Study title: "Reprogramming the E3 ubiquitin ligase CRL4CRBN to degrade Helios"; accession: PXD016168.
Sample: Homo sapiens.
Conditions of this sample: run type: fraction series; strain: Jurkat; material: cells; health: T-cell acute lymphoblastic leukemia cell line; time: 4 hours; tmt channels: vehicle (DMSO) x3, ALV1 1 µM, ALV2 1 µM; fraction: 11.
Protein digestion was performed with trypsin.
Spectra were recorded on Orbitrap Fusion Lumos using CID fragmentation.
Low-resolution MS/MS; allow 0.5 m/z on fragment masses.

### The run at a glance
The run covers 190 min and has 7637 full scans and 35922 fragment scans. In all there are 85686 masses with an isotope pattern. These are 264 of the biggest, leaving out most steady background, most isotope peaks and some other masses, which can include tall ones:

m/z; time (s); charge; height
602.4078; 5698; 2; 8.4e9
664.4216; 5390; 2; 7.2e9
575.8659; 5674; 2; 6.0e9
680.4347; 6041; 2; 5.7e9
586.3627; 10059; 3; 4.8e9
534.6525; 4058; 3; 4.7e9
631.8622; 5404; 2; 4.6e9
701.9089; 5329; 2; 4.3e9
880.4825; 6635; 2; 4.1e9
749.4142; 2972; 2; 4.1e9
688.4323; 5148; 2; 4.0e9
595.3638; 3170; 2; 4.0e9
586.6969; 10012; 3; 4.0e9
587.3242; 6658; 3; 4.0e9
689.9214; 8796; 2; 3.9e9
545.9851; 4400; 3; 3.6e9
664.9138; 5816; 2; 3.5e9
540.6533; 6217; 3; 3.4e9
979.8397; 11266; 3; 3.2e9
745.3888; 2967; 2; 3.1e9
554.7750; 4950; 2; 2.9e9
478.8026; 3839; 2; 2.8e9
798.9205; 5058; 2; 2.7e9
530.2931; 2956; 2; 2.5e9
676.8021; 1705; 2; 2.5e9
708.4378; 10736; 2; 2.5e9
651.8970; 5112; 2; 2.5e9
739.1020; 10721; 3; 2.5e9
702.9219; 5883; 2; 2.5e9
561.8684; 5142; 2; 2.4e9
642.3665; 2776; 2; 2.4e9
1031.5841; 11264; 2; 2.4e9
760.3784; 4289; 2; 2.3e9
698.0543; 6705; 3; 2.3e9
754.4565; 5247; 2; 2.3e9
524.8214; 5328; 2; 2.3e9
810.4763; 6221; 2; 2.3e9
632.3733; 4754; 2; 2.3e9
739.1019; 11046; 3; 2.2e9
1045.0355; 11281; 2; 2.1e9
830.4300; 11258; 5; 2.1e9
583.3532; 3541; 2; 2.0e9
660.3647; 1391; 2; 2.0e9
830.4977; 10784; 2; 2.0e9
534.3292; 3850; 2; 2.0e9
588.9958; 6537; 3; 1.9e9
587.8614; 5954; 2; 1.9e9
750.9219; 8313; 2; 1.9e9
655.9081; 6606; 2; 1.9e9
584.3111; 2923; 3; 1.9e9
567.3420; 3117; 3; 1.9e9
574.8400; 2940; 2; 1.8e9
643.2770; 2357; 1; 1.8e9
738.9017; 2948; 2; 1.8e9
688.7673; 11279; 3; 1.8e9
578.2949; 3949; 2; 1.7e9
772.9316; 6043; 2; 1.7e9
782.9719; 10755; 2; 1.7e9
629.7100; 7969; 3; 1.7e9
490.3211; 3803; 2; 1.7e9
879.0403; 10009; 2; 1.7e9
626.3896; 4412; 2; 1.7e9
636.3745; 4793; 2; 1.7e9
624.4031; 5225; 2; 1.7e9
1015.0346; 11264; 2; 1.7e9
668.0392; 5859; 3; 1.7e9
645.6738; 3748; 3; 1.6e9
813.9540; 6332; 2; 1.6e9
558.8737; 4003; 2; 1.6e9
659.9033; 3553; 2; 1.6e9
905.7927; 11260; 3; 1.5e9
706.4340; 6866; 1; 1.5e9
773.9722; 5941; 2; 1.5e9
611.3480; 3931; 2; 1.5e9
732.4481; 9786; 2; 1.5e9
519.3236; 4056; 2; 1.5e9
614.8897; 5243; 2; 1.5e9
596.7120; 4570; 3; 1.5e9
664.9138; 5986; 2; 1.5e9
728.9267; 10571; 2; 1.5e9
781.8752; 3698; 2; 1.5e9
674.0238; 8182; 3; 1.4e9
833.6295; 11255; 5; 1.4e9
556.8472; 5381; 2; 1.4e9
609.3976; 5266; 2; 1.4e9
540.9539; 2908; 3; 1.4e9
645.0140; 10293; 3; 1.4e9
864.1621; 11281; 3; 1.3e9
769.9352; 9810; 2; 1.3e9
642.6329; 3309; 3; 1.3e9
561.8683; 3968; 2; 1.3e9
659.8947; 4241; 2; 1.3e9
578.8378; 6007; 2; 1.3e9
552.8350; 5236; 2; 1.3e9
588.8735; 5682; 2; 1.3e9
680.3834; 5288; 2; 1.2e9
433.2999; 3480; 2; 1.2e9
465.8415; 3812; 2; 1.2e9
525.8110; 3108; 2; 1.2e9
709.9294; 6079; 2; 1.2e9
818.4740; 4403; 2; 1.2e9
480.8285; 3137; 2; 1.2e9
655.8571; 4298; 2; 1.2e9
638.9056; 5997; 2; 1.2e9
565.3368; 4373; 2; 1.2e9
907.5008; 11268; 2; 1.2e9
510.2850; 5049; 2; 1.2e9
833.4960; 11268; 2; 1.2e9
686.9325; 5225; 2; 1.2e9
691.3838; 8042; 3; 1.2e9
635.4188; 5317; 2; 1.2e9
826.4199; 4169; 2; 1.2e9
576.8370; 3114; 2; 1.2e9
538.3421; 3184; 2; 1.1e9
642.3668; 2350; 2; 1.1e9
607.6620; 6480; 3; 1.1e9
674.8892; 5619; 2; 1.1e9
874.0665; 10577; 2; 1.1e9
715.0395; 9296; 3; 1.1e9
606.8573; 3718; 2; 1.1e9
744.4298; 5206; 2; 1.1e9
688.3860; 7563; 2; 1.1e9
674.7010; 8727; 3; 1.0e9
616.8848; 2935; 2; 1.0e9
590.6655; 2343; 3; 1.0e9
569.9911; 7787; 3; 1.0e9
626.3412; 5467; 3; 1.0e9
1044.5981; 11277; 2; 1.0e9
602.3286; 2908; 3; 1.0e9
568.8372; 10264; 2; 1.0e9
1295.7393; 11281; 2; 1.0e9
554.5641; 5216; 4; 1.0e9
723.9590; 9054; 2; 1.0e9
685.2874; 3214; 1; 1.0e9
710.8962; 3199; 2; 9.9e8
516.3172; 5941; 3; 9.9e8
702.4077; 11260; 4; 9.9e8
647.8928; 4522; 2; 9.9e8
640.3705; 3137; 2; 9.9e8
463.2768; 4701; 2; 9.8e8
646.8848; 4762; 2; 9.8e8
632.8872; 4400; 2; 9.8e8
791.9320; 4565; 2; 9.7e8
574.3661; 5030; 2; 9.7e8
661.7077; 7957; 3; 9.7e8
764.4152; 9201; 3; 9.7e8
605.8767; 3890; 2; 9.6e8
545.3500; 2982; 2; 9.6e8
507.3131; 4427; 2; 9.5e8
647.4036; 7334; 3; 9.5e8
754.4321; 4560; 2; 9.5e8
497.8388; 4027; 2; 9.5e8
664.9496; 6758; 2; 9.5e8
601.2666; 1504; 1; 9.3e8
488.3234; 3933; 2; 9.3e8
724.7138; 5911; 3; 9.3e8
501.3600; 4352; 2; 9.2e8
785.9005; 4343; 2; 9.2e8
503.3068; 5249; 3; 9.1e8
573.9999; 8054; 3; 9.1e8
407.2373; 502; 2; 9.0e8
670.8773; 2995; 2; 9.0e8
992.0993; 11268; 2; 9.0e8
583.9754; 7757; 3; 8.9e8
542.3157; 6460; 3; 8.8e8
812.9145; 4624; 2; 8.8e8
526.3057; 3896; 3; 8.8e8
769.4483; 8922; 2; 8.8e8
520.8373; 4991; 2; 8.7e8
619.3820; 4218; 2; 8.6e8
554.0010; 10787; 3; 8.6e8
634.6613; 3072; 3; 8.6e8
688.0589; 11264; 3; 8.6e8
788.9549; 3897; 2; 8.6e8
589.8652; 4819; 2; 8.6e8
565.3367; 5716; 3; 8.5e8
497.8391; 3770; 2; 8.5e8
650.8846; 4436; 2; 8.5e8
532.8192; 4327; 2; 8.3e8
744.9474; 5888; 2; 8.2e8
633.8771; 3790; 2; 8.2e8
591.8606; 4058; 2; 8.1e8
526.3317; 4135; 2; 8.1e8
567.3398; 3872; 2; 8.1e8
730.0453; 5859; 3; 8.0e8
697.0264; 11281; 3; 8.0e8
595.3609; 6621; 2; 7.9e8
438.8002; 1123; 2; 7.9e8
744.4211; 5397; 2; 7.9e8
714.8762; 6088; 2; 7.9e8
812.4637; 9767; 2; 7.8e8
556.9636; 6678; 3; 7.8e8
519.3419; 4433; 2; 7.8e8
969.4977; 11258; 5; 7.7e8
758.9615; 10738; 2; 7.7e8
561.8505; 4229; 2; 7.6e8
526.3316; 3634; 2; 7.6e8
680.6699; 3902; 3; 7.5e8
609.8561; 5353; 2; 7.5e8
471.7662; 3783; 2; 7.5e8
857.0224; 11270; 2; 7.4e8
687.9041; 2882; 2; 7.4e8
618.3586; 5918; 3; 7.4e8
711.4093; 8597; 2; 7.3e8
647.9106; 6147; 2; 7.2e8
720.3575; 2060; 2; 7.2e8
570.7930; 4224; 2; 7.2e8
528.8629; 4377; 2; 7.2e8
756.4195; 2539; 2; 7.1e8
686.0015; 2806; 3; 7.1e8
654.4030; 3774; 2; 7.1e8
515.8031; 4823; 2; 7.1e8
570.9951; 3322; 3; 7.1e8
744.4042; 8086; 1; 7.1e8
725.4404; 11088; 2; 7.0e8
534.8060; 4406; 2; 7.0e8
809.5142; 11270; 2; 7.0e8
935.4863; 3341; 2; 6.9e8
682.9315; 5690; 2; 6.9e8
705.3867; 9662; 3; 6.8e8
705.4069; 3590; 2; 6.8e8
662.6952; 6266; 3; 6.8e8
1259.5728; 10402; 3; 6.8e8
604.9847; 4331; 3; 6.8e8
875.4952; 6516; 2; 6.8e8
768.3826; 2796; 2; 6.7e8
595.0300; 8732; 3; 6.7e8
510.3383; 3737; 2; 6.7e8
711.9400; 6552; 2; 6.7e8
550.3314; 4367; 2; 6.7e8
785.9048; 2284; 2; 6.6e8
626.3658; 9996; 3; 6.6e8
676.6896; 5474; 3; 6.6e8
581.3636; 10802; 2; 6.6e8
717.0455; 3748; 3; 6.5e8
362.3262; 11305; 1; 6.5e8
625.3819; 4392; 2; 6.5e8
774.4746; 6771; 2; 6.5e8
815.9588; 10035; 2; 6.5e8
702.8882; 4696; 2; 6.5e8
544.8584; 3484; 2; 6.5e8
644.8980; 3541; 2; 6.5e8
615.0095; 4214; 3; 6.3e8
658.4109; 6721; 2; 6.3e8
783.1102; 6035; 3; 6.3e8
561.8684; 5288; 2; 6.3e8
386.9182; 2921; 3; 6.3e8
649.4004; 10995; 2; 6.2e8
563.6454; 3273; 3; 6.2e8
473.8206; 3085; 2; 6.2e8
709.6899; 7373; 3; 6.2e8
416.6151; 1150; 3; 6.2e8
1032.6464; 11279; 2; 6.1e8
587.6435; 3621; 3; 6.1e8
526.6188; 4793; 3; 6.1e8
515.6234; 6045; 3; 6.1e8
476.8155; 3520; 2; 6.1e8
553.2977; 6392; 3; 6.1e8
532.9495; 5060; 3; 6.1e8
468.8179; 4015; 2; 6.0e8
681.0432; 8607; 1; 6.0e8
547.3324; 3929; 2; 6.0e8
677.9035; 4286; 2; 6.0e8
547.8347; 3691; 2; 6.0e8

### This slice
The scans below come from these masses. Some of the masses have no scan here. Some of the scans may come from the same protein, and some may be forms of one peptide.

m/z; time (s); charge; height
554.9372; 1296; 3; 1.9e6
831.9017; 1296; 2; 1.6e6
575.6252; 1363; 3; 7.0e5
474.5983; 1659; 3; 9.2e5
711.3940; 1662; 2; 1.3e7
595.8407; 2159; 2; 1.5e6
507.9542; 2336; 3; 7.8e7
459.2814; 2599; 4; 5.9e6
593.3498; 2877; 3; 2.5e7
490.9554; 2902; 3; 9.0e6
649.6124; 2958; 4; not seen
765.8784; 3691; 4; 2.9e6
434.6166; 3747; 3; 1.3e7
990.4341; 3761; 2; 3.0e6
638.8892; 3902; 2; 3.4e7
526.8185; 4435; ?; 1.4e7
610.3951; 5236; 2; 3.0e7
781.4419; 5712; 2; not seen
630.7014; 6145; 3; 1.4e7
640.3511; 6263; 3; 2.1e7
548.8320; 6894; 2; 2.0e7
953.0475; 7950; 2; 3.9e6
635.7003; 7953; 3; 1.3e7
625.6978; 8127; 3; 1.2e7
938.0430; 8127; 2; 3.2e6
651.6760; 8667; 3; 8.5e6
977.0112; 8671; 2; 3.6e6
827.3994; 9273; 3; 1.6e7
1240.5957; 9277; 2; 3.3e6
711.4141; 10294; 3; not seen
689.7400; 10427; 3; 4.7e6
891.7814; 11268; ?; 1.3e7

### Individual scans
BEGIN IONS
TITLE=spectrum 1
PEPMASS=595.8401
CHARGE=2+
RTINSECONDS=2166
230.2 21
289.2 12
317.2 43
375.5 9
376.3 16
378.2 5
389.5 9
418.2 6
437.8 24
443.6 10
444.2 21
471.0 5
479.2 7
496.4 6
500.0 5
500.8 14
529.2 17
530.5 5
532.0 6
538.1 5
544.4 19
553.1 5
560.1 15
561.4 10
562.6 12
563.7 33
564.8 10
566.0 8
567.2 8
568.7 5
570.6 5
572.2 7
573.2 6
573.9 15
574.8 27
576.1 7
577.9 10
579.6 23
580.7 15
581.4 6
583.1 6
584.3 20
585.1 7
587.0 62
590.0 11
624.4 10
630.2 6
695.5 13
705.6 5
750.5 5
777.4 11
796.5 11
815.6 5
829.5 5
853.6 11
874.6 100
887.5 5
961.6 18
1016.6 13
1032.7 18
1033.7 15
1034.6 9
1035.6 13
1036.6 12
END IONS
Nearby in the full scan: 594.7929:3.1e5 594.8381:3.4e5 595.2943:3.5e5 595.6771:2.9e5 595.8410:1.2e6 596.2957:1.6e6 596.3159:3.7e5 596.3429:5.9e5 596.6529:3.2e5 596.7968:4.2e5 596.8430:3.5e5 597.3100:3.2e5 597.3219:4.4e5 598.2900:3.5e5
Leading candidate: (+229.16)-SPPLATGYR
Estimated confidence: firm
From: Probable RNA-binding protein 23 (RBM23, Q86U06)
Annotated peaks:
- 496.4: y4
- 567.2: y5
- 777.4: y7
- 389.5: y7++
- 874.6: y8
- 437.8: y8++
- 317.2: b1
- 624.4: b4
- 695.5: b5
- 796.5: b6
- 853.6: b7
- 1016.6: b8
- 378.2: y3-NH3
- 479.2: y4-NH3
- 289.2: a1
- 587.0: precursor-H2O++

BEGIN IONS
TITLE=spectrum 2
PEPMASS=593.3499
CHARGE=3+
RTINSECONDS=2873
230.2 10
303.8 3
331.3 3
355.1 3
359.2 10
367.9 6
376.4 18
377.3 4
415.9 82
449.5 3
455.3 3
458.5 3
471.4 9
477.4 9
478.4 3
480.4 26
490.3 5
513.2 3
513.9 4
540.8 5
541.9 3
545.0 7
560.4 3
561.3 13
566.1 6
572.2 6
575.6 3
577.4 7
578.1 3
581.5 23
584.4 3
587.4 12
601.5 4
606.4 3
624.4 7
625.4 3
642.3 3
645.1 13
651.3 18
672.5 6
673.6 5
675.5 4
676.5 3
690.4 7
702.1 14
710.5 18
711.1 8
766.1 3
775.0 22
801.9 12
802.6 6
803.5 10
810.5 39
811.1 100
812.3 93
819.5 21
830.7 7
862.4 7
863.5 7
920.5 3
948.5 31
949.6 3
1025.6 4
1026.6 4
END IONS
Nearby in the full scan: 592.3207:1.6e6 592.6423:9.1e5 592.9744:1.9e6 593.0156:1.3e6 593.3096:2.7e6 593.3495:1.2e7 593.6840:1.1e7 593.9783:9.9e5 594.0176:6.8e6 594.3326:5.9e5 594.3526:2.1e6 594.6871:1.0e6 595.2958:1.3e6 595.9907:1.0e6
Leading candidate: (+229.16)-EMSLEEPK(+229.16)K(+229.16)
Estimated confidence: firm
From: Pre-mRNA-splicing factor SLU7 (SLU7, O95391)
Annotated peaks:
- 376.4: y1
- 830.7: y3
- 415.9: y3++
- 480.4: y4++
- 545.0: y5++
- 601.5: y6++
- 645.1: y7++
- 710.5: y8++
- 359.2: b1
- 490.3: b2
- 577.4: b3
- 690.4: b4
- 819.5: b5
- 948.5: b6
- 702.1: b8++
- 471.4: y4-H2O++
- 331.3: a1
- 587.4: precursor-H2O+++
- 377.3: y1 M+1
- 949.6: b6 M+1

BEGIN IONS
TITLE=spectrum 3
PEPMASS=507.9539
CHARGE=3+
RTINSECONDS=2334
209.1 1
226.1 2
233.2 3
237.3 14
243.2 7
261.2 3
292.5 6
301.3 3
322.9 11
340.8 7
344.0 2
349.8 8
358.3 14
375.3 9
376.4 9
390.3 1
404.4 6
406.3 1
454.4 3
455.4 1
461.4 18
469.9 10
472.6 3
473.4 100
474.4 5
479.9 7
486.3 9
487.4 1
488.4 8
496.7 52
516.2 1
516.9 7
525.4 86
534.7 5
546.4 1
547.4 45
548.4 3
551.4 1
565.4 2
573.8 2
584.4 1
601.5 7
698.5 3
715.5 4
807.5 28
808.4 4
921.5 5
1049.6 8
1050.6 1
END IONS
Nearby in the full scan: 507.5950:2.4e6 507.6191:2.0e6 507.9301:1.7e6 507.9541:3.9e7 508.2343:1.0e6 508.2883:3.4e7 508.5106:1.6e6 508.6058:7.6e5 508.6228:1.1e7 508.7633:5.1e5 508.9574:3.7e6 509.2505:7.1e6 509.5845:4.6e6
Leading candidate: (+229.16)-GPYPYNQPK(+229.16)
Estimated confidence: firm
From: RNA helicase aquarius (AQR, O60306)
Annotated peaks:
- 376.4: y1
- 473.4: y2
- 237.3: y2++
- 601.5: y3
- 301.3: y3++
- 715.5: y4
- 488.4: y6++
- 547.4: b3
- 322.9: b4++
- 807.5: b5
- 404.4: b5++
- 921.5: b6
- 461.4: b6++
- 1049.6: b7
- 525.4: b7++
- 698.5: y4-NH3
- 358.3: y4++ or y1-H2O
- 474.4: y2 M+1
- 548.4: b3 M+1
- 808.4: b5 M+1
- 1050.6: b7 M+1

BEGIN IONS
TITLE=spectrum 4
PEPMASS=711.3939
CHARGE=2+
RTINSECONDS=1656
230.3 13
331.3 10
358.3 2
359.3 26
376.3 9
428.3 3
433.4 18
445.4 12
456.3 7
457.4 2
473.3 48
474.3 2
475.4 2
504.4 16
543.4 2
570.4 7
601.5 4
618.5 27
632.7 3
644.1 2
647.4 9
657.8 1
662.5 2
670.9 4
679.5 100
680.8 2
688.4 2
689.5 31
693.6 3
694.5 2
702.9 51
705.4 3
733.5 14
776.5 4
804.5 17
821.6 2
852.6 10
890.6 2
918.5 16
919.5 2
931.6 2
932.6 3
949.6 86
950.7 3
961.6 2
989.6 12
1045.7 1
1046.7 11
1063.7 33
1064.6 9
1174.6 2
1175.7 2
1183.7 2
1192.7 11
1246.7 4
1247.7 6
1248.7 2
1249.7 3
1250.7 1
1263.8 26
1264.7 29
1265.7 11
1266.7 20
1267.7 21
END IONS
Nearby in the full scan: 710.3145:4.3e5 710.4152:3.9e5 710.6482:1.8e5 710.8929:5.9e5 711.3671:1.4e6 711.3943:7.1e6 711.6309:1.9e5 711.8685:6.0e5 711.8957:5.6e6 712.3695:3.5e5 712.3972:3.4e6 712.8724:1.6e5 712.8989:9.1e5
Leading candidate: (+229.16)-ENPYANAGK(+229.16)
Estimated confidence: firm
From: Pre-mRNA-splicing factor SLU7 (SLU7, O95391)
Annotated peaks:
- 376.3: y1
- 433.4: y2
- 504.4: y3
- 618.5: y4
- 689.5: y5
- 852.6: y6
- 949.6: y7
- 1063.7: y8
- 359.3: b1
- 473.3: b2
- 570.4: b3
- 733.5: b4
- 804.5: b5
- 918.5: b6
- 989.6: b7
- 1046.7: b8
- 358.3: y1-H2O
- 601.5: y4-NH3
- 931.6: y7-H2O
- 932.6: y7-NH3
- 456.3: b2-NH3
- 331.3: a1
- 445.4: a2
- 705.4: a4
- 776.5: a5
- 457.4: b2-NH3 M+1
- 474.3: b2 M+1
- 919.5: b6 M+1
- 950.7: y7 M+1
- 1064.6: y8 M+1

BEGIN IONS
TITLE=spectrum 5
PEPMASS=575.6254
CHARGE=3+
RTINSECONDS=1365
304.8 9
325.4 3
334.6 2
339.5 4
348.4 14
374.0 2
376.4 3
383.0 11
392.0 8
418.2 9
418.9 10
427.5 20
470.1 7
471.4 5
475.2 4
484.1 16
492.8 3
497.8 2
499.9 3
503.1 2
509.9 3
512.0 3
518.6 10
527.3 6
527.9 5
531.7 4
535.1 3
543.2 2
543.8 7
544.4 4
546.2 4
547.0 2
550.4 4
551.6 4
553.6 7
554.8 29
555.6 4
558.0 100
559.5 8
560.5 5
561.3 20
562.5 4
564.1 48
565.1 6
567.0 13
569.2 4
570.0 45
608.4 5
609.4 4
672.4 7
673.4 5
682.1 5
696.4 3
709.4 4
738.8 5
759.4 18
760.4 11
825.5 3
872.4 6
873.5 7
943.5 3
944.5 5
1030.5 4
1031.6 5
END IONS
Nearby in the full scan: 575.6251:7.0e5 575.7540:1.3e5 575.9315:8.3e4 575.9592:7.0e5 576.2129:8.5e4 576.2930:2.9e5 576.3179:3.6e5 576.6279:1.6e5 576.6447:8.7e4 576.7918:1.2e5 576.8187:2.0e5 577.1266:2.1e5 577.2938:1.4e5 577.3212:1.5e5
Leading candidate: (+229.16)-IQHSSALSSC(+57.02)YSR
Estimated confidence: firm
From: Rap guanine nucleotide exchange factor 1 (RAPGEF1, Q13905)
Annotated peaks:
- 672.4: y5
- 759.4: y6
- 872.4: y7
- 943.5: y8
- 1030.5: y9
- 559.5: y10++
- 471.4: b2
- 608.4: b3
- 304.8: b3++
- 348.4: b4++
- 427.5: b6++
- 484.1: b7++
- 383.0: b5-H2O++
- 418.2: b6-H2O++
- 570.0: precursor-H2O+++
- 760.4: y6 M+1

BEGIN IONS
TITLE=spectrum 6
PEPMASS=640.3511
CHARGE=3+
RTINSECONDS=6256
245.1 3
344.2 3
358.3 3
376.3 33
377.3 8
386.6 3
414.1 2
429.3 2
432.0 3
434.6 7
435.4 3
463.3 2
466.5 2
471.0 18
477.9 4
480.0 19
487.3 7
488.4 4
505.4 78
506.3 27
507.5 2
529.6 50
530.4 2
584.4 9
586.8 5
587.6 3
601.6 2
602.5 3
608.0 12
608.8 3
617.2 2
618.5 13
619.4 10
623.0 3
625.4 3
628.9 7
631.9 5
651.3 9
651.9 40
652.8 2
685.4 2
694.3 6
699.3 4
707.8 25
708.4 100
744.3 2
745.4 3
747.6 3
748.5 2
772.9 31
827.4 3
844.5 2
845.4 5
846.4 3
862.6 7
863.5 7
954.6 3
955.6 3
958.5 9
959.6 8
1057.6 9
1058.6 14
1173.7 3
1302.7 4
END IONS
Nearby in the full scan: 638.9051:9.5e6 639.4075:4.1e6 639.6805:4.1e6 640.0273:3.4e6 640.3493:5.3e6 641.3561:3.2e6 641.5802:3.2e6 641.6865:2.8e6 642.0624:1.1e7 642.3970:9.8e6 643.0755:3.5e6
Leading candidate: (+229.16)-QQEETLVDEIEK(+229.16)
Estimated confidence: firm
From: Structural maintenance of chromosomes protein 1B (SMC1B, Q8NDV3)
Annotated peaks:
- 376.3: y1
- 505.4: y2
- 618.5: y3
- 747.6: y4
- 862.6: y5
- 744.3: b4
- 845.4: b5
- 958.5: b6
- 480.0: b6++
- 1057.6: b7
- 529.6: b7++
- 586.8: b8++
- 651.3: b9++
- 707.8: b10++
- 772.9: b11++
- 487.3: y2-H2O
- 844.5: y5-H2O
- 827.4: b5-H2O
- 471.0: b6-H2O++
- 377.3: y1 M+1
- 506.3: y2 M+1
- 846.4: b5 M+1

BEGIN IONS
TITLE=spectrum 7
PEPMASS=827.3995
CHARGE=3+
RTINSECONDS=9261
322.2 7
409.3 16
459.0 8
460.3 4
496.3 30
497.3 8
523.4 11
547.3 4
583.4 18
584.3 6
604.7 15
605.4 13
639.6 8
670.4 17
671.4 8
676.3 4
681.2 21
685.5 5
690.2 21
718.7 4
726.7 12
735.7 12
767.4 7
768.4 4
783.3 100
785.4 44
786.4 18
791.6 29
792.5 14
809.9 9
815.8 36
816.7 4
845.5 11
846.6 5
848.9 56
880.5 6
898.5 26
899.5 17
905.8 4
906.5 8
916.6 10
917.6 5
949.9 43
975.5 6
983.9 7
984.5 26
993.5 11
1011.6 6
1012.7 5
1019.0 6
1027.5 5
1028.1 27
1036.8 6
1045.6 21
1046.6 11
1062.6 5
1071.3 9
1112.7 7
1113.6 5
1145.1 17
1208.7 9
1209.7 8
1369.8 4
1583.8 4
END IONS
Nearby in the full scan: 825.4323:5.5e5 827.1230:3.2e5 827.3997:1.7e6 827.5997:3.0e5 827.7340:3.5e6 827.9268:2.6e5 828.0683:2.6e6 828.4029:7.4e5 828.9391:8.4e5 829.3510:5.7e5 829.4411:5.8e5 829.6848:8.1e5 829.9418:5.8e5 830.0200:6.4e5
Leading candidate: (+229.16)-QTSEGLAEYC(+57.02)TLIDSSSSFR
Estimated confidence: firm
From: Rap guanine nucleotide exchange factor 1 (RAPGEF1, Q13905)
Annotated peaks:
- 322.2: y2
- 409.3: y3
- 496.3: y4
- 583.4: y5
- 670.4: y6
- 785.4: y7
- 898.5: y8
- 1112.7: y10
- 845.5: b6
- 916.6: b7
- 459.0: b7++
- 1045.6: b8
- 523.4: b8++
- 1208.7: b9
- 735.7: b11++
- 848.9: b13++
- 949.9: b15++
- 767.4: y7-H2O
- 880.5: y8-H2O
- 726.7: b11-H2O++
- 1071.3: b18-H2O++
- 783.3: y13++ or b12-H2O++
- 809.9: y14-NH3++ or y14-H2O++
- 497.3: y4 M+1
- 584.3: y5 M+1
- 671.4: y6 M+1
- 786.4: y7 M+1
- 846.6: b6 M+1
- 917.6: b7 M+1
- 1046.6: b8 M+1
- 1113.6: y10 M+1
- 1209.7: b9 M+1

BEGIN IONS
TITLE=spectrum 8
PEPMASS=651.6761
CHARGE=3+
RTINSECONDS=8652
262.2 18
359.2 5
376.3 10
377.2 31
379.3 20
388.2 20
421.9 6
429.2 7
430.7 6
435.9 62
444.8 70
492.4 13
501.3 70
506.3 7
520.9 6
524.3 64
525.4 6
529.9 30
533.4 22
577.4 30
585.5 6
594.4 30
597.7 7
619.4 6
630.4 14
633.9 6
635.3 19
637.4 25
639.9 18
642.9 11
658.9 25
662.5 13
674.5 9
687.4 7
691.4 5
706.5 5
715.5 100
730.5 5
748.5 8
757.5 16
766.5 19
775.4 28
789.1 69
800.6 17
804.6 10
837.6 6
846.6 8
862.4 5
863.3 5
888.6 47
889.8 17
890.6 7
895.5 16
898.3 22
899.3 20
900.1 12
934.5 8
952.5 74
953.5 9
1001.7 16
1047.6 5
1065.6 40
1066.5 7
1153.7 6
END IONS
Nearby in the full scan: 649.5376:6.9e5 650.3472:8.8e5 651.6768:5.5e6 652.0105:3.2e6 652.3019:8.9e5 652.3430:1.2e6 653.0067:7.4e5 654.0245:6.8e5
Leading candidate: (+229.16)-SATANTILGEEIFDSR
Estimated confidence: firm
From: GTPase IMAP family member 7 (GIMAP7, Q8NHV1)
Annotated peaks:
- 262.2: y2
- 377.2: y3
- 524.3: y4
- 637.4: y5
- 766.5: y6
- 895.5: y7
- 952.5: y8
- 1065.6: y9
- 533.4: y9++
- 388.2: b2
- 674.5: b5
- 775.4: b6
- 888.6: b7
- 444.8: b7++
- 1001.7: b8
- 501.3: b8++
- 529.9: b9++
- 594.4: b10++
- 658.9: b11++
- 715.5: b12++
- 789.1: b13++
- 846.6: b14++
- 359.2: y3-H2O
- 506.3: y4-H2O
- 619.4: y5-H2O
- 748.5: y6-H2O
- 934.5: y8-H2O
- 1047.6: y9-H2O
- 757.5: b6-H2O
- 492.4: b8-H2O++
- 520.9: b9-H2O++
- 585.5: b10-H2O++
- 706.5: b12-H2O++
- 837.6: b14-H2O++
- 525.4: y4 M+1
- 953.5: y8 M+1
- 1066.5: y9 M+1

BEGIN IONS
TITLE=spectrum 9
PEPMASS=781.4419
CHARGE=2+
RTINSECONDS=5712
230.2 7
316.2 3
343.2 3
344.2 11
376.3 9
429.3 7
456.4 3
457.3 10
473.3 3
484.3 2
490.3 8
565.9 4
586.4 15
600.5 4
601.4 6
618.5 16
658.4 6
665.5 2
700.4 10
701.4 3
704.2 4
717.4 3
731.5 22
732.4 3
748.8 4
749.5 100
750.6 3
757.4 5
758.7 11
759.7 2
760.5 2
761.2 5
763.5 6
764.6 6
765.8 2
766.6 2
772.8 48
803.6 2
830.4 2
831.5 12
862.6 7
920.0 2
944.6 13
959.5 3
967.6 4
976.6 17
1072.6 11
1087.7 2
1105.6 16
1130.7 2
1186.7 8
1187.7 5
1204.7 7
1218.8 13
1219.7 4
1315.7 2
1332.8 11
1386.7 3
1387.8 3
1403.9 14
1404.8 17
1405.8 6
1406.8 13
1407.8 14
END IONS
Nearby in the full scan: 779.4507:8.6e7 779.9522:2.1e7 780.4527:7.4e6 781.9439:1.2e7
Leading candidate: (+229.16)-NIENMLQNK(+229.16)
Estimated confidence: firm
From: Transcription initiation factor TFIID subunit 1 (TAF1, P21675) (or a close relative)
Annotated peaks:
- 376.3: y1
- 490.3: y2
- 618.5: y3
- 731.5: y4
- 862.6: y5
- 976.6: y6
- 1105.6: y7
- 1218.8: y8
- 344.2: b1
- 457.3: b2
- 586.4: b3
- 700.4: b4
- 831.5: b5
- 944.6: b6
- 1072.6: b7
- 1186.7: b8
- 473.3: y2-NH3
- 600.5: y3-H2O
- 959.5: y6-NH3
- 1087.7: y7-H2O
- 316.2: a1
- 429.3: a2
- 803.6: a5
- 772.8: precursor-H2O++
- 701.4: b4 M+1
- 732.4: y4 M+1
- 1187.7: b8 M+1
- 1219.7: y8 M+1

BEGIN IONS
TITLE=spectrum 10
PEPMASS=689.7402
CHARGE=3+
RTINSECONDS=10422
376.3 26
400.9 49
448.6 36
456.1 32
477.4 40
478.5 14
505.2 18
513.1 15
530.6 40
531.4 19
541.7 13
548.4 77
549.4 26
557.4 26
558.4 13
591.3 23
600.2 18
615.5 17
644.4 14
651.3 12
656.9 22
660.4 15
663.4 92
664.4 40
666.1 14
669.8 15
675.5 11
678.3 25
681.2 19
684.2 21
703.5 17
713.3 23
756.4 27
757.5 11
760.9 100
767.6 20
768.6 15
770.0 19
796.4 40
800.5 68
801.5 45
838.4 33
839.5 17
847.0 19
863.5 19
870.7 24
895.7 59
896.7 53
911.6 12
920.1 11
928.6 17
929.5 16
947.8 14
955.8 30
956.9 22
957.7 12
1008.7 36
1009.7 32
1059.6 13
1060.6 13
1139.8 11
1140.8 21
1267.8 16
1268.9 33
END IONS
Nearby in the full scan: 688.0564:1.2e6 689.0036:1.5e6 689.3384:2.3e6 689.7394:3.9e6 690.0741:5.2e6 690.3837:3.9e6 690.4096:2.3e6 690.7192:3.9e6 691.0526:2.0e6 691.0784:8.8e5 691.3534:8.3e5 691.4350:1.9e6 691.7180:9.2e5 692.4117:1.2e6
Leading candidate: (+229.16)-LTLPLAGIMQHDATK(+229.16)
Estimated confidence: firm
From: Transcription initiation factor TFIID subunit 1 (TAF1, P21675) (or a close relative)
Annotated peaks:
- 376.3: y1
- 477.4: y2
- 548.4: y3
- 663.4: y4
- 800.5: y5
- 400.9: y5++
- 928.6: y6
- 1059.6: y7
- 530.6: y7++
- 615.5: y9++
- 557.4: b3
- 767.6: b5
- 895.7: b7
- 448.6: b7++
- 1008.7: b8
- 505.2: b8++
- 1139.8: b9
- 1267.8: b10
- 760.9: b12++
- 796.4: b13++
- 911.6: y6-NH3
- 478.5: y2 M+1
- 549.4: y3 M+1
- 558.4: b3 M+1
- 664.4: y4 M+1
- 801.5: y5 M+1

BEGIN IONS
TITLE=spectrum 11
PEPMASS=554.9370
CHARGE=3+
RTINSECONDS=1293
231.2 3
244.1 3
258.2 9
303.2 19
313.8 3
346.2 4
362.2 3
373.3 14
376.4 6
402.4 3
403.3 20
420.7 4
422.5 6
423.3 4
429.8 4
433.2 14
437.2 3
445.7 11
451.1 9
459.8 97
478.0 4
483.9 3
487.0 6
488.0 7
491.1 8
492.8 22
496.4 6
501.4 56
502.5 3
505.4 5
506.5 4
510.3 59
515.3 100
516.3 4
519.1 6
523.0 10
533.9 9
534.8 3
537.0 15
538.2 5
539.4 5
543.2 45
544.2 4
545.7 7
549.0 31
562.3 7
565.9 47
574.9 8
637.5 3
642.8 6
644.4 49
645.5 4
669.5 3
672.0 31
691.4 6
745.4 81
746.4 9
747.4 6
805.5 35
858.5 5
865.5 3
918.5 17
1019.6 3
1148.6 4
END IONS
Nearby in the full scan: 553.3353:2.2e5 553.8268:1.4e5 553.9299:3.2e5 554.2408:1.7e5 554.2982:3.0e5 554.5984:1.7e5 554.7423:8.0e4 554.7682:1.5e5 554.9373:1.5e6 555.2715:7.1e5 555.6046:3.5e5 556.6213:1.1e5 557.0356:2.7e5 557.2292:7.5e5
Leading candidate: (+229.16)-TAC(+57.02)ENLTEPDQR
Estimated confidence: firm
From: DNA topoisomerase 3-alpha (TOP3A, Q13472)
Annotated peaks:
- 303.2: y2
- 515.3: y4
- 258.2: y4++
- 644.4: y5
- 745.4: y6
- 373.3: y6++
- 858.5: y7
- 429.8: y7++
- 487.0: y8++
- 402.4: b2
- 562.3: b3
- 691.4: b4
- 805.5: b5
- 403.3: b5++
- 918.5: b6
- 459.8: b6++
- 1019.6: b7
- 510.3: b7++
- 1148.6: b8
- 574.9: b8++
- 501.4: b7-H2O++
- 565.9: b8-H2O++
- 672.0: b10-H2O++
- 549.0: precursor-H2O+++
- 516.3: y4 M+1
- 645.5: y5 M+1
- 746.4: y6 M+1

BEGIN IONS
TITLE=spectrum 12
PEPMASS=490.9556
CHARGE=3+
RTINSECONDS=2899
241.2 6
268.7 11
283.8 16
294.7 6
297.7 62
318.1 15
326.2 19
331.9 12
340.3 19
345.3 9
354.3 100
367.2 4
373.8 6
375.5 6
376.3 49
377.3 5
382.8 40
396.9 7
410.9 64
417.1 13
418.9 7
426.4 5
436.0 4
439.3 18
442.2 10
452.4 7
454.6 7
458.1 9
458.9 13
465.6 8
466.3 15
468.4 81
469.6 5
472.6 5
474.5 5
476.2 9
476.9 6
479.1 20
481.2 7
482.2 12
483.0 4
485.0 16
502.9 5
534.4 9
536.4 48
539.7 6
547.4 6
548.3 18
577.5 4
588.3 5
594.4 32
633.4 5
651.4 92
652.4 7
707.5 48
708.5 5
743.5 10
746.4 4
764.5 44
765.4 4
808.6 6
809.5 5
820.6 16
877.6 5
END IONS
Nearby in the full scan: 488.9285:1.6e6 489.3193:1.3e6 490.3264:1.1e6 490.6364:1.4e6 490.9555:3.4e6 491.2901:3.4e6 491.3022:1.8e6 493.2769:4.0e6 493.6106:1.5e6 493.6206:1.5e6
Leading candidate: (+229.16)-HNLLLDC(+57.02)K(+229.16)
Estimated confidence: firm
From: Structural maintenance of chromosomes protein 1B (SMC1B, Q8NDV3)
Annotated peaks:
- 376.3: y1
- 536.4: y2
- 268.7: y2++
- 651.4: y3
- 326.2: y3++
- 764.5: y4
- 382.8: y4++
- 877.6: y5
- 439.3: y5++
- 367.2: b1
- 241.2: b2++
- 594.4: b3
- 297.7: b3++
- 707.5: b4
- 354.3: b4++
- 820.6: b5
- 410.9: b5++
- 468.4: b6++
- 548.3: b7++
- 633.4: y3-H2O
- 577.5: b3-NH3
- 345.3: b4-H2O++
- 485.0: precursor-H2O+++
- 377.3: y1 M+1
- 652.4: y3 M+1
- 708.5: b4 M+1
- 765.4: y4 M+1

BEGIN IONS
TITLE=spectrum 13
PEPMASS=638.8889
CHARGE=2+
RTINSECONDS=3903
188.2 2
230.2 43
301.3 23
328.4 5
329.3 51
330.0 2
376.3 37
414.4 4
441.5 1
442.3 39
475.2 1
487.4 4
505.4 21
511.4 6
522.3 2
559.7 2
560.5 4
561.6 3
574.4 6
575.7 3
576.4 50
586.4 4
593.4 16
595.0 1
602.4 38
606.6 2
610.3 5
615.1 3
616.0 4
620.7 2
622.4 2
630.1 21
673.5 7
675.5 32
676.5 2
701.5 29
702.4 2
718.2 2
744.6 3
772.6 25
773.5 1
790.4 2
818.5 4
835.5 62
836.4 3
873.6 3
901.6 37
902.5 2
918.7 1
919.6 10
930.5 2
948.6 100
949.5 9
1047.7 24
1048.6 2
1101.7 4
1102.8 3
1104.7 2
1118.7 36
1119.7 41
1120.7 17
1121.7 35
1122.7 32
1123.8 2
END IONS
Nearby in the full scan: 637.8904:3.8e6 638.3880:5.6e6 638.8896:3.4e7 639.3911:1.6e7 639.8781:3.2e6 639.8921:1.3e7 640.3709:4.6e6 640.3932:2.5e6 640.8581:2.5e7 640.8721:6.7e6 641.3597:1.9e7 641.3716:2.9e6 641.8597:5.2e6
Leading candidate: (+229.16)-VLC(+57.02)VAEK(+229.16)
Estimated confidence: firm
From: DNA topoisomerase 3-alpha (TOP3A, Q13472)
Annotated peaks:
- 376.3: y1
- 505.4: y2
- 576.4: y3
- 675.5: y4
- 835.5: y5
- 948.6: y6
- 329.3: b1
- 442.3: b2
- 602.4: b3
- 701.5: b4
- 772.6: b5
- 901.6: b6
- 487.4: y2-H2O
- 818.5: y5-NH3
- 301.3: a1
- 414.4: a2
- 574.4: a3
- 673.5: a4
- 744.6: a5
- 873.6: a6
- 630.1: precursor-H2O++
- 676.5: y4 M+1
- 702.4: b4 M+1
- 773.5: b5 M+1
- 836.4: y5 M+1
- 902.5: b6 M+1
- 949.5: y6 M+1

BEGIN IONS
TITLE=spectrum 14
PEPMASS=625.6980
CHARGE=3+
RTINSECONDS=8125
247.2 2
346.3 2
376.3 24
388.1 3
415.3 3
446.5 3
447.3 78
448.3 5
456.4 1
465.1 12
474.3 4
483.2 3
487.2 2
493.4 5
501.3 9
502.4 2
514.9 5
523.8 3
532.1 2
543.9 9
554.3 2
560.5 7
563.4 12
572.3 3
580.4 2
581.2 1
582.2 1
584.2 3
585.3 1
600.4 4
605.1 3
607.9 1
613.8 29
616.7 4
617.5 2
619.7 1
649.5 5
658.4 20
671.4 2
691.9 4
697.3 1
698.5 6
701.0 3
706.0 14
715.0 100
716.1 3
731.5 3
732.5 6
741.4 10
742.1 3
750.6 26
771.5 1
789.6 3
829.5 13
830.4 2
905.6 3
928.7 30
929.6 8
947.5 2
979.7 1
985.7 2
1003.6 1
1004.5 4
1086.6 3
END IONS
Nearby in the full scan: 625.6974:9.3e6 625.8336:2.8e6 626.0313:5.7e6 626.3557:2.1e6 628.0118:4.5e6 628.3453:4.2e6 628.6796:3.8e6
Leading candidate: (+229.16)-LNQIMVGTGN(+0.98)GLAK(+229.16)
Estimated confidence: firm
From: WD repeat-containing protein 70 (WDR70, Q9NW82)
Annotated peaks:
- 376.3: y1
- 447.3: y2
- 560.5: y3
- 732.5: y5
- 789.6: y6
- 947.5: y8
- 474.3: y8++
- 523.8: y9++
- 698.5: b4
- 829.5: b5
- 928.7: b6
- 493.4: b7++
- 1086.6: b8
- 543.9: b8++
- 572.3: b9++
- 658.4: b11++
- 715.0: b12++
- 750.6: b13++
- 600.4: y4-NH3
- 563.4: b9-H2O++
- 649.5: b11-H2O++
- 706.0: b12-H2O++
- 741.4: b13-H2O++
- 465.1: b6++ or y8-H2O++
- 448.3: y2 M+1
- 830.4: b5 M+1
- 929.6: b6 M+1

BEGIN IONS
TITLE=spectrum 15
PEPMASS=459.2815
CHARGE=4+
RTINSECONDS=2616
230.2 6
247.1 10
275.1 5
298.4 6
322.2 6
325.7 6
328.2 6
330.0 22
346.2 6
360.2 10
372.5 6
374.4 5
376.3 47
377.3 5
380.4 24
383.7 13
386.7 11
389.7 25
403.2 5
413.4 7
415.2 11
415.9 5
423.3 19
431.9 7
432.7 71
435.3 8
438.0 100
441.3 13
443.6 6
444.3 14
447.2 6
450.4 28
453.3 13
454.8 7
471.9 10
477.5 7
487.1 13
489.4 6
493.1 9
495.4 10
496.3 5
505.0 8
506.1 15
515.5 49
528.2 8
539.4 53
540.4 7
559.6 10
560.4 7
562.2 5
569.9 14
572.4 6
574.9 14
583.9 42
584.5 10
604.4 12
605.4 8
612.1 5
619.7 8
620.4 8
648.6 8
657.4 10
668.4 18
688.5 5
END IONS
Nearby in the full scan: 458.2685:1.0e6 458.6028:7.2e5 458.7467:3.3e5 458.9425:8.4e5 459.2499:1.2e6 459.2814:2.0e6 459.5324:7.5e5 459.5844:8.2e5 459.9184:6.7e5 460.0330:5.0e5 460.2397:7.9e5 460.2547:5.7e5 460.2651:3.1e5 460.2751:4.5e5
Leading candidate: (+229.16)-K(+229.16)LELSHEYK(+229.16)
Estimated confidence: good
From: Chromodomain-helicase-DNA-binding protein 8 (CHD8, Q9HCK8)
Annotated peaks:
- 376.3: y1
- 539.4: y2
- 668.4: y3
- 403.2: y4++
- 471.9: b4++
- 515.5: b5++
- 583.9: b6++
- 432.7: b7+++
- 377.3: y1 M+1
- 540.4: y2 M+1

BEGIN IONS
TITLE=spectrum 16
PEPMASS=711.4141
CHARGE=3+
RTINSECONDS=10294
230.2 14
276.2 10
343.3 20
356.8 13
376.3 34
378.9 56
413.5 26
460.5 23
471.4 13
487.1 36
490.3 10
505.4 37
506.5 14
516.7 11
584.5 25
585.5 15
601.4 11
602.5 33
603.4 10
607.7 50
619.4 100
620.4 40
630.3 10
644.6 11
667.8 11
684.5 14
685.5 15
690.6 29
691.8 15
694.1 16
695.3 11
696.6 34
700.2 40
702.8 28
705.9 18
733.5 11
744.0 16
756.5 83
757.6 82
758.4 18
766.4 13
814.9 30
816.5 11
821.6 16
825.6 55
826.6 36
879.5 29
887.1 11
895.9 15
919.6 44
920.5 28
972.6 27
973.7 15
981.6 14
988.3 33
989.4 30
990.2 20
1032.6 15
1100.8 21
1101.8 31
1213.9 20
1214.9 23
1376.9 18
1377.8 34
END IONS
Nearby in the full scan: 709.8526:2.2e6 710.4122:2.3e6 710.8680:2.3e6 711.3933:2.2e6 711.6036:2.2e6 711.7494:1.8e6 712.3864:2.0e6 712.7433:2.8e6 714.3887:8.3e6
Leading candidate: (+229.16)-IQLQLFQLYHNEK(+229.16)
Estimated confidence: firm
From: Structural maintenance of chromosomes protein 1B (SMC1B, Q8NDV3)
Annotated peaks:
- 376.3: y1
- 505.4: y2
- 619.4: y3
- 756.5: y4
- 378.9: y4++
- 919.6: y5
- 460.5: y5++
- 1032.6: y6
- 895.9: y12++
- 343.3: b1
- 471.4: b2
- 584.5: b3
- 825.6: b5
- 972.6: b6
- 487.1: b6++
- 1100.8: b7
- 1213.9: b8
- 607.7: b8++
- 1376.9: b9
- 814.9: b11++
- 601.4: y3-H2O
- 684.5: a4
- 506.5: y2 M+1
- 620.4: y3 M+1
- 826.6: b5 M+1
- 920.5: y5 M+1
- 973.7: b6 M+1

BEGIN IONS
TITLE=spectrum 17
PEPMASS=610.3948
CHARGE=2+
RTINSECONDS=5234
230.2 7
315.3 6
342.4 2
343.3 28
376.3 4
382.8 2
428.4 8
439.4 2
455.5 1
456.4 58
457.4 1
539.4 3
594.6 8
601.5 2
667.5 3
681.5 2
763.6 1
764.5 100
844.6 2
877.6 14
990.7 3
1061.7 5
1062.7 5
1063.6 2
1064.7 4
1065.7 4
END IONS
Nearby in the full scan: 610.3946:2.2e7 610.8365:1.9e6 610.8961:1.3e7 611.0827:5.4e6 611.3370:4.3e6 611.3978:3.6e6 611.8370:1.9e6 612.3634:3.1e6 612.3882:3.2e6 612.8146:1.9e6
Leading candidate: (+229.16)-LIPGAYK(+229.16)
Estimated confidence: good
From: Chromodomain-helicase-DNA-binding protein 8 (CHD8, Q9HCK8)
Annotated peaks:
- 376.3: y1
- 539.4: y2
- 667.5: y4
- 764.5: y5
- 382.8: y5++
- 877.6: y6
- 343.3: b1
- 456.4: b2
- 681.5: b5
- 844.6: b6
- 315.3: a1
- 428.4: a2
- 601.5: precursor-H2O++
- 457.4: b2 M+1

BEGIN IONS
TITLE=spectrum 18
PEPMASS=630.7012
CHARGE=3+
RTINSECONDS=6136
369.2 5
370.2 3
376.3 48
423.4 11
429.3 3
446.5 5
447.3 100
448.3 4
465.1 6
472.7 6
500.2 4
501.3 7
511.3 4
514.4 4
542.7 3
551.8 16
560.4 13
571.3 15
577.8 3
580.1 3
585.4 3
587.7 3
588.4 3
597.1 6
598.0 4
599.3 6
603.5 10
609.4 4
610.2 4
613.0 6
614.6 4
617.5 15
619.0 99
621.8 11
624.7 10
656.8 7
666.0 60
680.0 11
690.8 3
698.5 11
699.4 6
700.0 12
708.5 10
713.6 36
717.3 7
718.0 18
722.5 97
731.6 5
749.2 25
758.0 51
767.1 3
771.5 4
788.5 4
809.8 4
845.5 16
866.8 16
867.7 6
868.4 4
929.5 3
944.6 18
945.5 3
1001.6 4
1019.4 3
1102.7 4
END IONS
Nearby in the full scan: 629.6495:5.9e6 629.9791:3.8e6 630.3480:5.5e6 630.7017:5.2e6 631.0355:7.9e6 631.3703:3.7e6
Relative to scan 14, this peptide measures about 15.01 Da heavier. The peaks in common include scan 14's b4, y1, y2 and y3. Shifted by that mass, divided by the ion's charge: that scan's b7++ to 501.3, b8++ to 551.8, b11++ to 666.0, b12++ to 722.5, b13++ to 758.0.
Leading candidate: (+229.16)-LNQIM(+15.99)VGTGNGLAK(+229.16)
Estimated confidence: firm
From: WD repeat-containing protein 70 (WDR70, Q9NW82)
Annotated peaks:
- 376.3: y1
- 447.3: y2
- 560.4: y3
- 617.5: y4
- 731.6: y5
- 788.5: y6
- 597.1: y10++
- 585.4: b3
- 698.5: b4
- 845.5: b5
- 423.4: b5++
- 944.6: b6
- 1001.6: b7
- 501.3: b7++
- 1102.7: b8
- 551.8: b8++
- 666.0: b11++
- 722.5: b12++
- 758.0: b13++
- 771.5: y6-NH3
- 708.5: y12-H2O++
- 571.3: b9-H2O++
- 713.6: b12-H2O++
- 749.2: b13-H2O++
- 624.7: precursor-H2O+++
- 448.3: y2 M+1
- 699.4: b4 M+1
- 945.5: b6 M+1

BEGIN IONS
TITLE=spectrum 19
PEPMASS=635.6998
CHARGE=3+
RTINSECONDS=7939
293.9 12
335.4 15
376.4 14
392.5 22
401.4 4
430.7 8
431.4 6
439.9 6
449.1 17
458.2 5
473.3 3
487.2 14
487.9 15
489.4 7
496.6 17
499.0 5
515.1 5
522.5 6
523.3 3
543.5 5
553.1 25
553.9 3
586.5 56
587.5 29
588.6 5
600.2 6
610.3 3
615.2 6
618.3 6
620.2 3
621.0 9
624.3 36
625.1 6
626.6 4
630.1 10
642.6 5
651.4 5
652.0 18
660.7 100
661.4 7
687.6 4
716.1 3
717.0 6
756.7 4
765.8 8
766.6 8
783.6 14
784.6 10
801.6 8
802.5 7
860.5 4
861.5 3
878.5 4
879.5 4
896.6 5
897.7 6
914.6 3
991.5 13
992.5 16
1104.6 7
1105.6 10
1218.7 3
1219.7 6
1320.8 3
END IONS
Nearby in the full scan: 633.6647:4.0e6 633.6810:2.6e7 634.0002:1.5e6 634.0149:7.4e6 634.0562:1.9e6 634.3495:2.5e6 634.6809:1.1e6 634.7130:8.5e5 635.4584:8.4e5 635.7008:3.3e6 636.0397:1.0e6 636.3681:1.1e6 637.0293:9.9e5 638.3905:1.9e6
Leading candidate: (+229.16)-DQFGNSIINTPLK(+229.16)
Estimated confidence: firm
From: Sentrin-specific protease 6 (SENP6, Q9GZR1)
Annotated peaks:
- 376.4: y1
- 489.4: y2
- 586.5: y3
- 293.9: y3++
- 687.6: y4
- 801.6: y5
- 401.4: y5++
- 914.6: y6
- 615.2: y9++
- 717.0: y11++
- 473.3: b2
- 878.5: b6
- 439.9: b6++
- 991.5: b7
- 496.6: b7++
- 1104.6: b8
- 553.1: b8++
- 1218.7: b9
- 660.7: b10++
- 783.6: y5-H2O
- 449.1: y6-H2O++
- 860.5: b6-H2O
- 430.7: b6-H2O++
- 487.2: b7-H2O++
- 630.1: precursor-H2O+++

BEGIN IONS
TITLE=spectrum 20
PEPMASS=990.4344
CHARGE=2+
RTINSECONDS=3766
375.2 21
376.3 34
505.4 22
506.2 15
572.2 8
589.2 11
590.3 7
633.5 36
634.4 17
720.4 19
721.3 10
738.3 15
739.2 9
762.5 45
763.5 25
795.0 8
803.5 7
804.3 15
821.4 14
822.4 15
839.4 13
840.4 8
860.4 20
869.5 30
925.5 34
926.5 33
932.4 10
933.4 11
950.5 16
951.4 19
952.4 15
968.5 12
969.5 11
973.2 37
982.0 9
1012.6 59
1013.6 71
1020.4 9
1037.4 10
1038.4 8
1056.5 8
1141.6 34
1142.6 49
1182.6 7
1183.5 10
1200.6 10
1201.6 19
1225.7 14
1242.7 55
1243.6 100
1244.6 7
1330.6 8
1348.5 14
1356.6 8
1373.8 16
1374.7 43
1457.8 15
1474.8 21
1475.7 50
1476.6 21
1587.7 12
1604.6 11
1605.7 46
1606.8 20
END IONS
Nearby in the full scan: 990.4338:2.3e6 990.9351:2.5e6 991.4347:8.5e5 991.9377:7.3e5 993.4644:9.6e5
Leading candidate: NEMMTMTESYEQEK(+229.16)
Estimated confidence: firm
From: Protein Spindly (SPDL1, Q96EA4)
Annotated peaks:
- 376.3: y1
- 505.4: y2
- 633.5: y3
- 762.5: y4
- 925.5: y5
- 1012.6: y6
- 1141.6: y7
- 1242.7: y8
- 1373.8: y9
- 1474.8: y10
- 1605.7: y11
- 803.5: y11++
- 933.4: y13++
- 375.2: b3
- 506.2: b4
- 738.3: b6
- 839.4: b7
- 968.5: b8
- 1475.7: b12
- 1604.6: b13
- 1225.7: y8-NH3
- 1356.6: y9-NH3
- 1457.8: y10-NH3
- 1587.7: y11-H2O
- 589.2: b5-H2O
- 720.4: b6-H2O
- 821.4: b7-H2O
- 822.4: b7-NH3
- 950.5: b8-H2O
- 951.4: b8-NH3
- 1037.4: b9-H2O
- 1200.6: b10-H2O
- 1330.6: b11-NH3
- 634.4: y3 M+1
- 739.2: b6 M+1
- 763.5: y4 M+1
- 840.4: b7 M+1
- 952.4: b8-NH3 M+1
- 1476.6: b12 M+1
- 1606.8: y11 M+1

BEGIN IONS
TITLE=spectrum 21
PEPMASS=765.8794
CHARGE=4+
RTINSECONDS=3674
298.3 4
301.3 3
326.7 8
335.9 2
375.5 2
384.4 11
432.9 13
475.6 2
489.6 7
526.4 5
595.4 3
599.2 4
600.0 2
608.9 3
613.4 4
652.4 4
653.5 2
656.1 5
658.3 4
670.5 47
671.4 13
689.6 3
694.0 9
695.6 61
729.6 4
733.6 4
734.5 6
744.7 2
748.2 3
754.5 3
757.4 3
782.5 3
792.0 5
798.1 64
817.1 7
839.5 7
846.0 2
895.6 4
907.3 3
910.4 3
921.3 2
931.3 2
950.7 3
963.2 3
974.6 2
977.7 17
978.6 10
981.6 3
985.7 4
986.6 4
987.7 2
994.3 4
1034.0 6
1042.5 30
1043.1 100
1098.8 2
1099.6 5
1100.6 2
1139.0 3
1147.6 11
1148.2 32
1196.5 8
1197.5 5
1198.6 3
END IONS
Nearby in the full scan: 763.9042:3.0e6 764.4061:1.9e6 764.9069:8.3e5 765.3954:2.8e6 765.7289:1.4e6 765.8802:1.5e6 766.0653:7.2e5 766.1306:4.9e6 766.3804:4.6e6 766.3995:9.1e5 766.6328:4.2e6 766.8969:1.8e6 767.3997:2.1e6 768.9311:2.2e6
Leading candidate: (+229.16)-APQSGPPLPSSGNEQHSSASIFEHVDR
Estimated confidence: good
From: UPF0606 protein KIAA1549 (KIAA1549, Q9HCM3)
Annotated peaks:
- 950.7: y17++
- 1042.5: y19++
- 695.6: y19+++
- 1147.6: y21++
- 798.1: y22+++
- 301.3: b1
- 613.4: b4
- 670.5: b5
- 384.4: b6++
- 432.9: b7++
- 977.7: b8
- 595.4: b4-H2O
- 652.4: b5-H2O
- 671.4: b5 M+1
- 978.6: b8 M+1

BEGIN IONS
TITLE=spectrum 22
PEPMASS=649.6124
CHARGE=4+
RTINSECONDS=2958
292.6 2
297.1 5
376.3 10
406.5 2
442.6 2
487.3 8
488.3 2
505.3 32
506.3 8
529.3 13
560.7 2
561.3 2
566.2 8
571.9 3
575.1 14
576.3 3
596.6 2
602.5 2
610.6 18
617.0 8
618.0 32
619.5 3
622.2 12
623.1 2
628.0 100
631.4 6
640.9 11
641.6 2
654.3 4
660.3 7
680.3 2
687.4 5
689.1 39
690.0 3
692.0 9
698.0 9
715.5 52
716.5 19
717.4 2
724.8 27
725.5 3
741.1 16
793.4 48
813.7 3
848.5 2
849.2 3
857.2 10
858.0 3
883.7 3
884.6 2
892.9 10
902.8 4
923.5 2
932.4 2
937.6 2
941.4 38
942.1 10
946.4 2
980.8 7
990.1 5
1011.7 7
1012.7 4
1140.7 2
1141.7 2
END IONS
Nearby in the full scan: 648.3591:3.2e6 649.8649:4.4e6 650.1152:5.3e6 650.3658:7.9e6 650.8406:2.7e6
Leading candidate: (+229.16)-TSSPIPAQHAPRPYASSLEK(+229.16)
Estimated confidence: firm
From: E3 ubiquitin-protein ligase RNF31 (RNF31, Q96EP0)
Annotated peaks:
- 376.3: y1
- 689.1: y10++
- 724.8: y11++
- 793.4: y12++
- 529.3: y12+++
- 857.2: y13++
- 892.9: y14++
- 941.4: y15++
- 628.0: y15+++
- 602.5: b4
- 715.5: b5
- 1011.7: b8
- 575.1: b9++
- 610.6: b10++
- 741.1: b19+++
- 505.3: y2 or b3
- 698.0: y17+++ or b18+++
- 716.5: b5 M+1
- 1012.7: b8 M+1

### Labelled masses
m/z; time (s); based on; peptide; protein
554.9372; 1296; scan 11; (+229.16)-TAC(+57.02)ENLTEPDQR; TOP3A
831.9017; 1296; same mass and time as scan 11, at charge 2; (+229.16)-TAC(+57.02)ENLTEPDQR; TOP3A
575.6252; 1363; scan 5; (+229.16)-IQHSSALSSC(+57.02)YSR; RAPGEF1
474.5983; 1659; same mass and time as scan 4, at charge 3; (+229.16)-ENPYANAGK(+229.16); SLU7
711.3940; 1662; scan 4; (+229.16)-ENPYANAGK(+229.16); SLU7
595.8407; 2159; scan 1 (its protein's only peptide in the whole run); (+229.16)-SPPLATGYR; RBM23 (rests on one peptide)
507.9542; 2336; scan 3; (+229.16)-GPYPYNQPK(+229.16); AQR
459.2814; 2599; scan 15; (+229.16)-K(+229.16)LELSHEYK(+229.16); CHD8
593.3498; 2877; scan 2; (+229.16)-EMSLEEPK(+229.16)K(+229.16); SLU7
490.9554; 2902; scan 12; (+229.16)-HNLLLDC(+57.02)K(+229.16); SMC1B
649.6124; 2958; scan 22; (+229.16)-TSSPIPAQHAPRPYASSLEK(+229.16); RNF31
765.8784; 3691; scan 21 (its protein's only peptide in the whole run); (+229.16)-APQSGPPLPSSGNEQHSSASIFEHVDR; KIAA1549 (rests on one peptide)
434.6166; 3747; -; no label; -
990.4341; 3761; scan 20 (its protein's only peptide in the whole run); NEMMTMTESYEQEK(+229.16); SPDL1 (rests on one peptide)
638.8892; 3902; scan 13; (+229.16)-VLC(+57.02)VAEK(+229.16); TOP3A
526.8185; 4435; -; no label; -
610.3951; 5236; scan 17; (+229.16)-LIPGAYK(+229.16); CHD8
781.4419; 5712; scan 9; (+229.16)-NIENMLQNK(+229.16); TAF1 (or a close relative)
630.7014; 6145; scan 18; (+229.16)-LNQIM(+15.99)VGTGNGLAK(+229.16); WDR70
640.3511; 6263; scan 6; (+229.16)-QQEETLVDEIEK(+229.16); SMC1B
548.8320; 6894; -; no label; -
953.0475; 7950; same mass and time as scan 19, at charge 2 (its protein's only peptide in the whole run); (+229.16)-DQFGNSIINTPLK(+229.16); SENP6 (rests on one peptide)
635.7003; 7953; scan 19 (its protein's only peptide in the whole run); (+229.16)-DQFGNSIINTPLK(+229.16); SENP6 (rests on one peptide)
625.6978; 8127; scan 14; (+229.16)-LNQIMVGTGN(+0.98)GLAK(+229.16); WDR70
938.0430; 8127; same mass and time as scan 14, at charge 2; (+229.16)-LNQIMVGTGN(+0.98)GLAK(+229.16); WDR70
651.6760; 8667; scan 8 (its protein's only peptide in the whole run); (+229.16)-SATANTILGEEIFDSR; GIMAP7 (rests on one peptide)
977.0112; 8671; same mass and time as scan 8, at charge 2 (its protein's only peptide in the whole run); (+229.16)-SATANTILGEEIFDSR; GIMAP7 (rests on one peptide)
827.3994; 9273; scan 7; (+229.16)-QTSEGLAEYC(+57.02)TLIDSSSSFR; RAPGEF1
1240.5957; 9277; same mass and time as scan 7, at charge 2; (+229.16)-QTSEGLAEYC(+57.02)TLIDSSSSFR; RAPGEF1
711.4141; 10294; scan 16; (+229.16)-IQLQLFQLYHNEK(+229.16); SMC1B
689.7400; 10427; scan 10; (+229.16)-LTLPLAGIMQHDATK(+229.16); TAF1 (or a close relative)
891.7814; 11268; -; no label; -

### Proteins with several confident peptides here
- Scans 2 and 4: 2 peptides of Pre-mRNA-splicing factor SLU7 (SLU7, O95391). These scans cover residues 19-27 and 294-302 of its 586 residues.
- Scans 5 and 7: 2 peptides of Rap guanine nucleotide exchange factor 1 (RAPGEF1, Q13905). These scans cover residues 145-157 and 949-968 of its 1077 residues.
- Scans 6, 12 and 16: 3 peptides of Structural maintenance of chromosomes protein 1B (SMC1B, Q8NDV3). These scans cover residues 221-233, 454-465 and 927-934 of its 1235 residues.
- Scans 9 and 10: 2 peptides of Transcription initiation factor TFIID subunit 1 (TAF1, P21675). These scans cover residues 228-242 and 1124-1132 of its 1893 residues. Each could also come from a close relative.
- Scans 11 and 13: 2 peptides of DNA topoisomerase 3-alpha (TOP3A, Q13472). These scans cover residues 36-42 and 188-199 of its 1001 residues.
- Scans 15 and 17: 2 peptides of Chromodomain-helicase-DNA-binding protein 8 (CHD8, Q9HCK8). These scans cover residues 798-806 and 913-919 of its 2581 residues.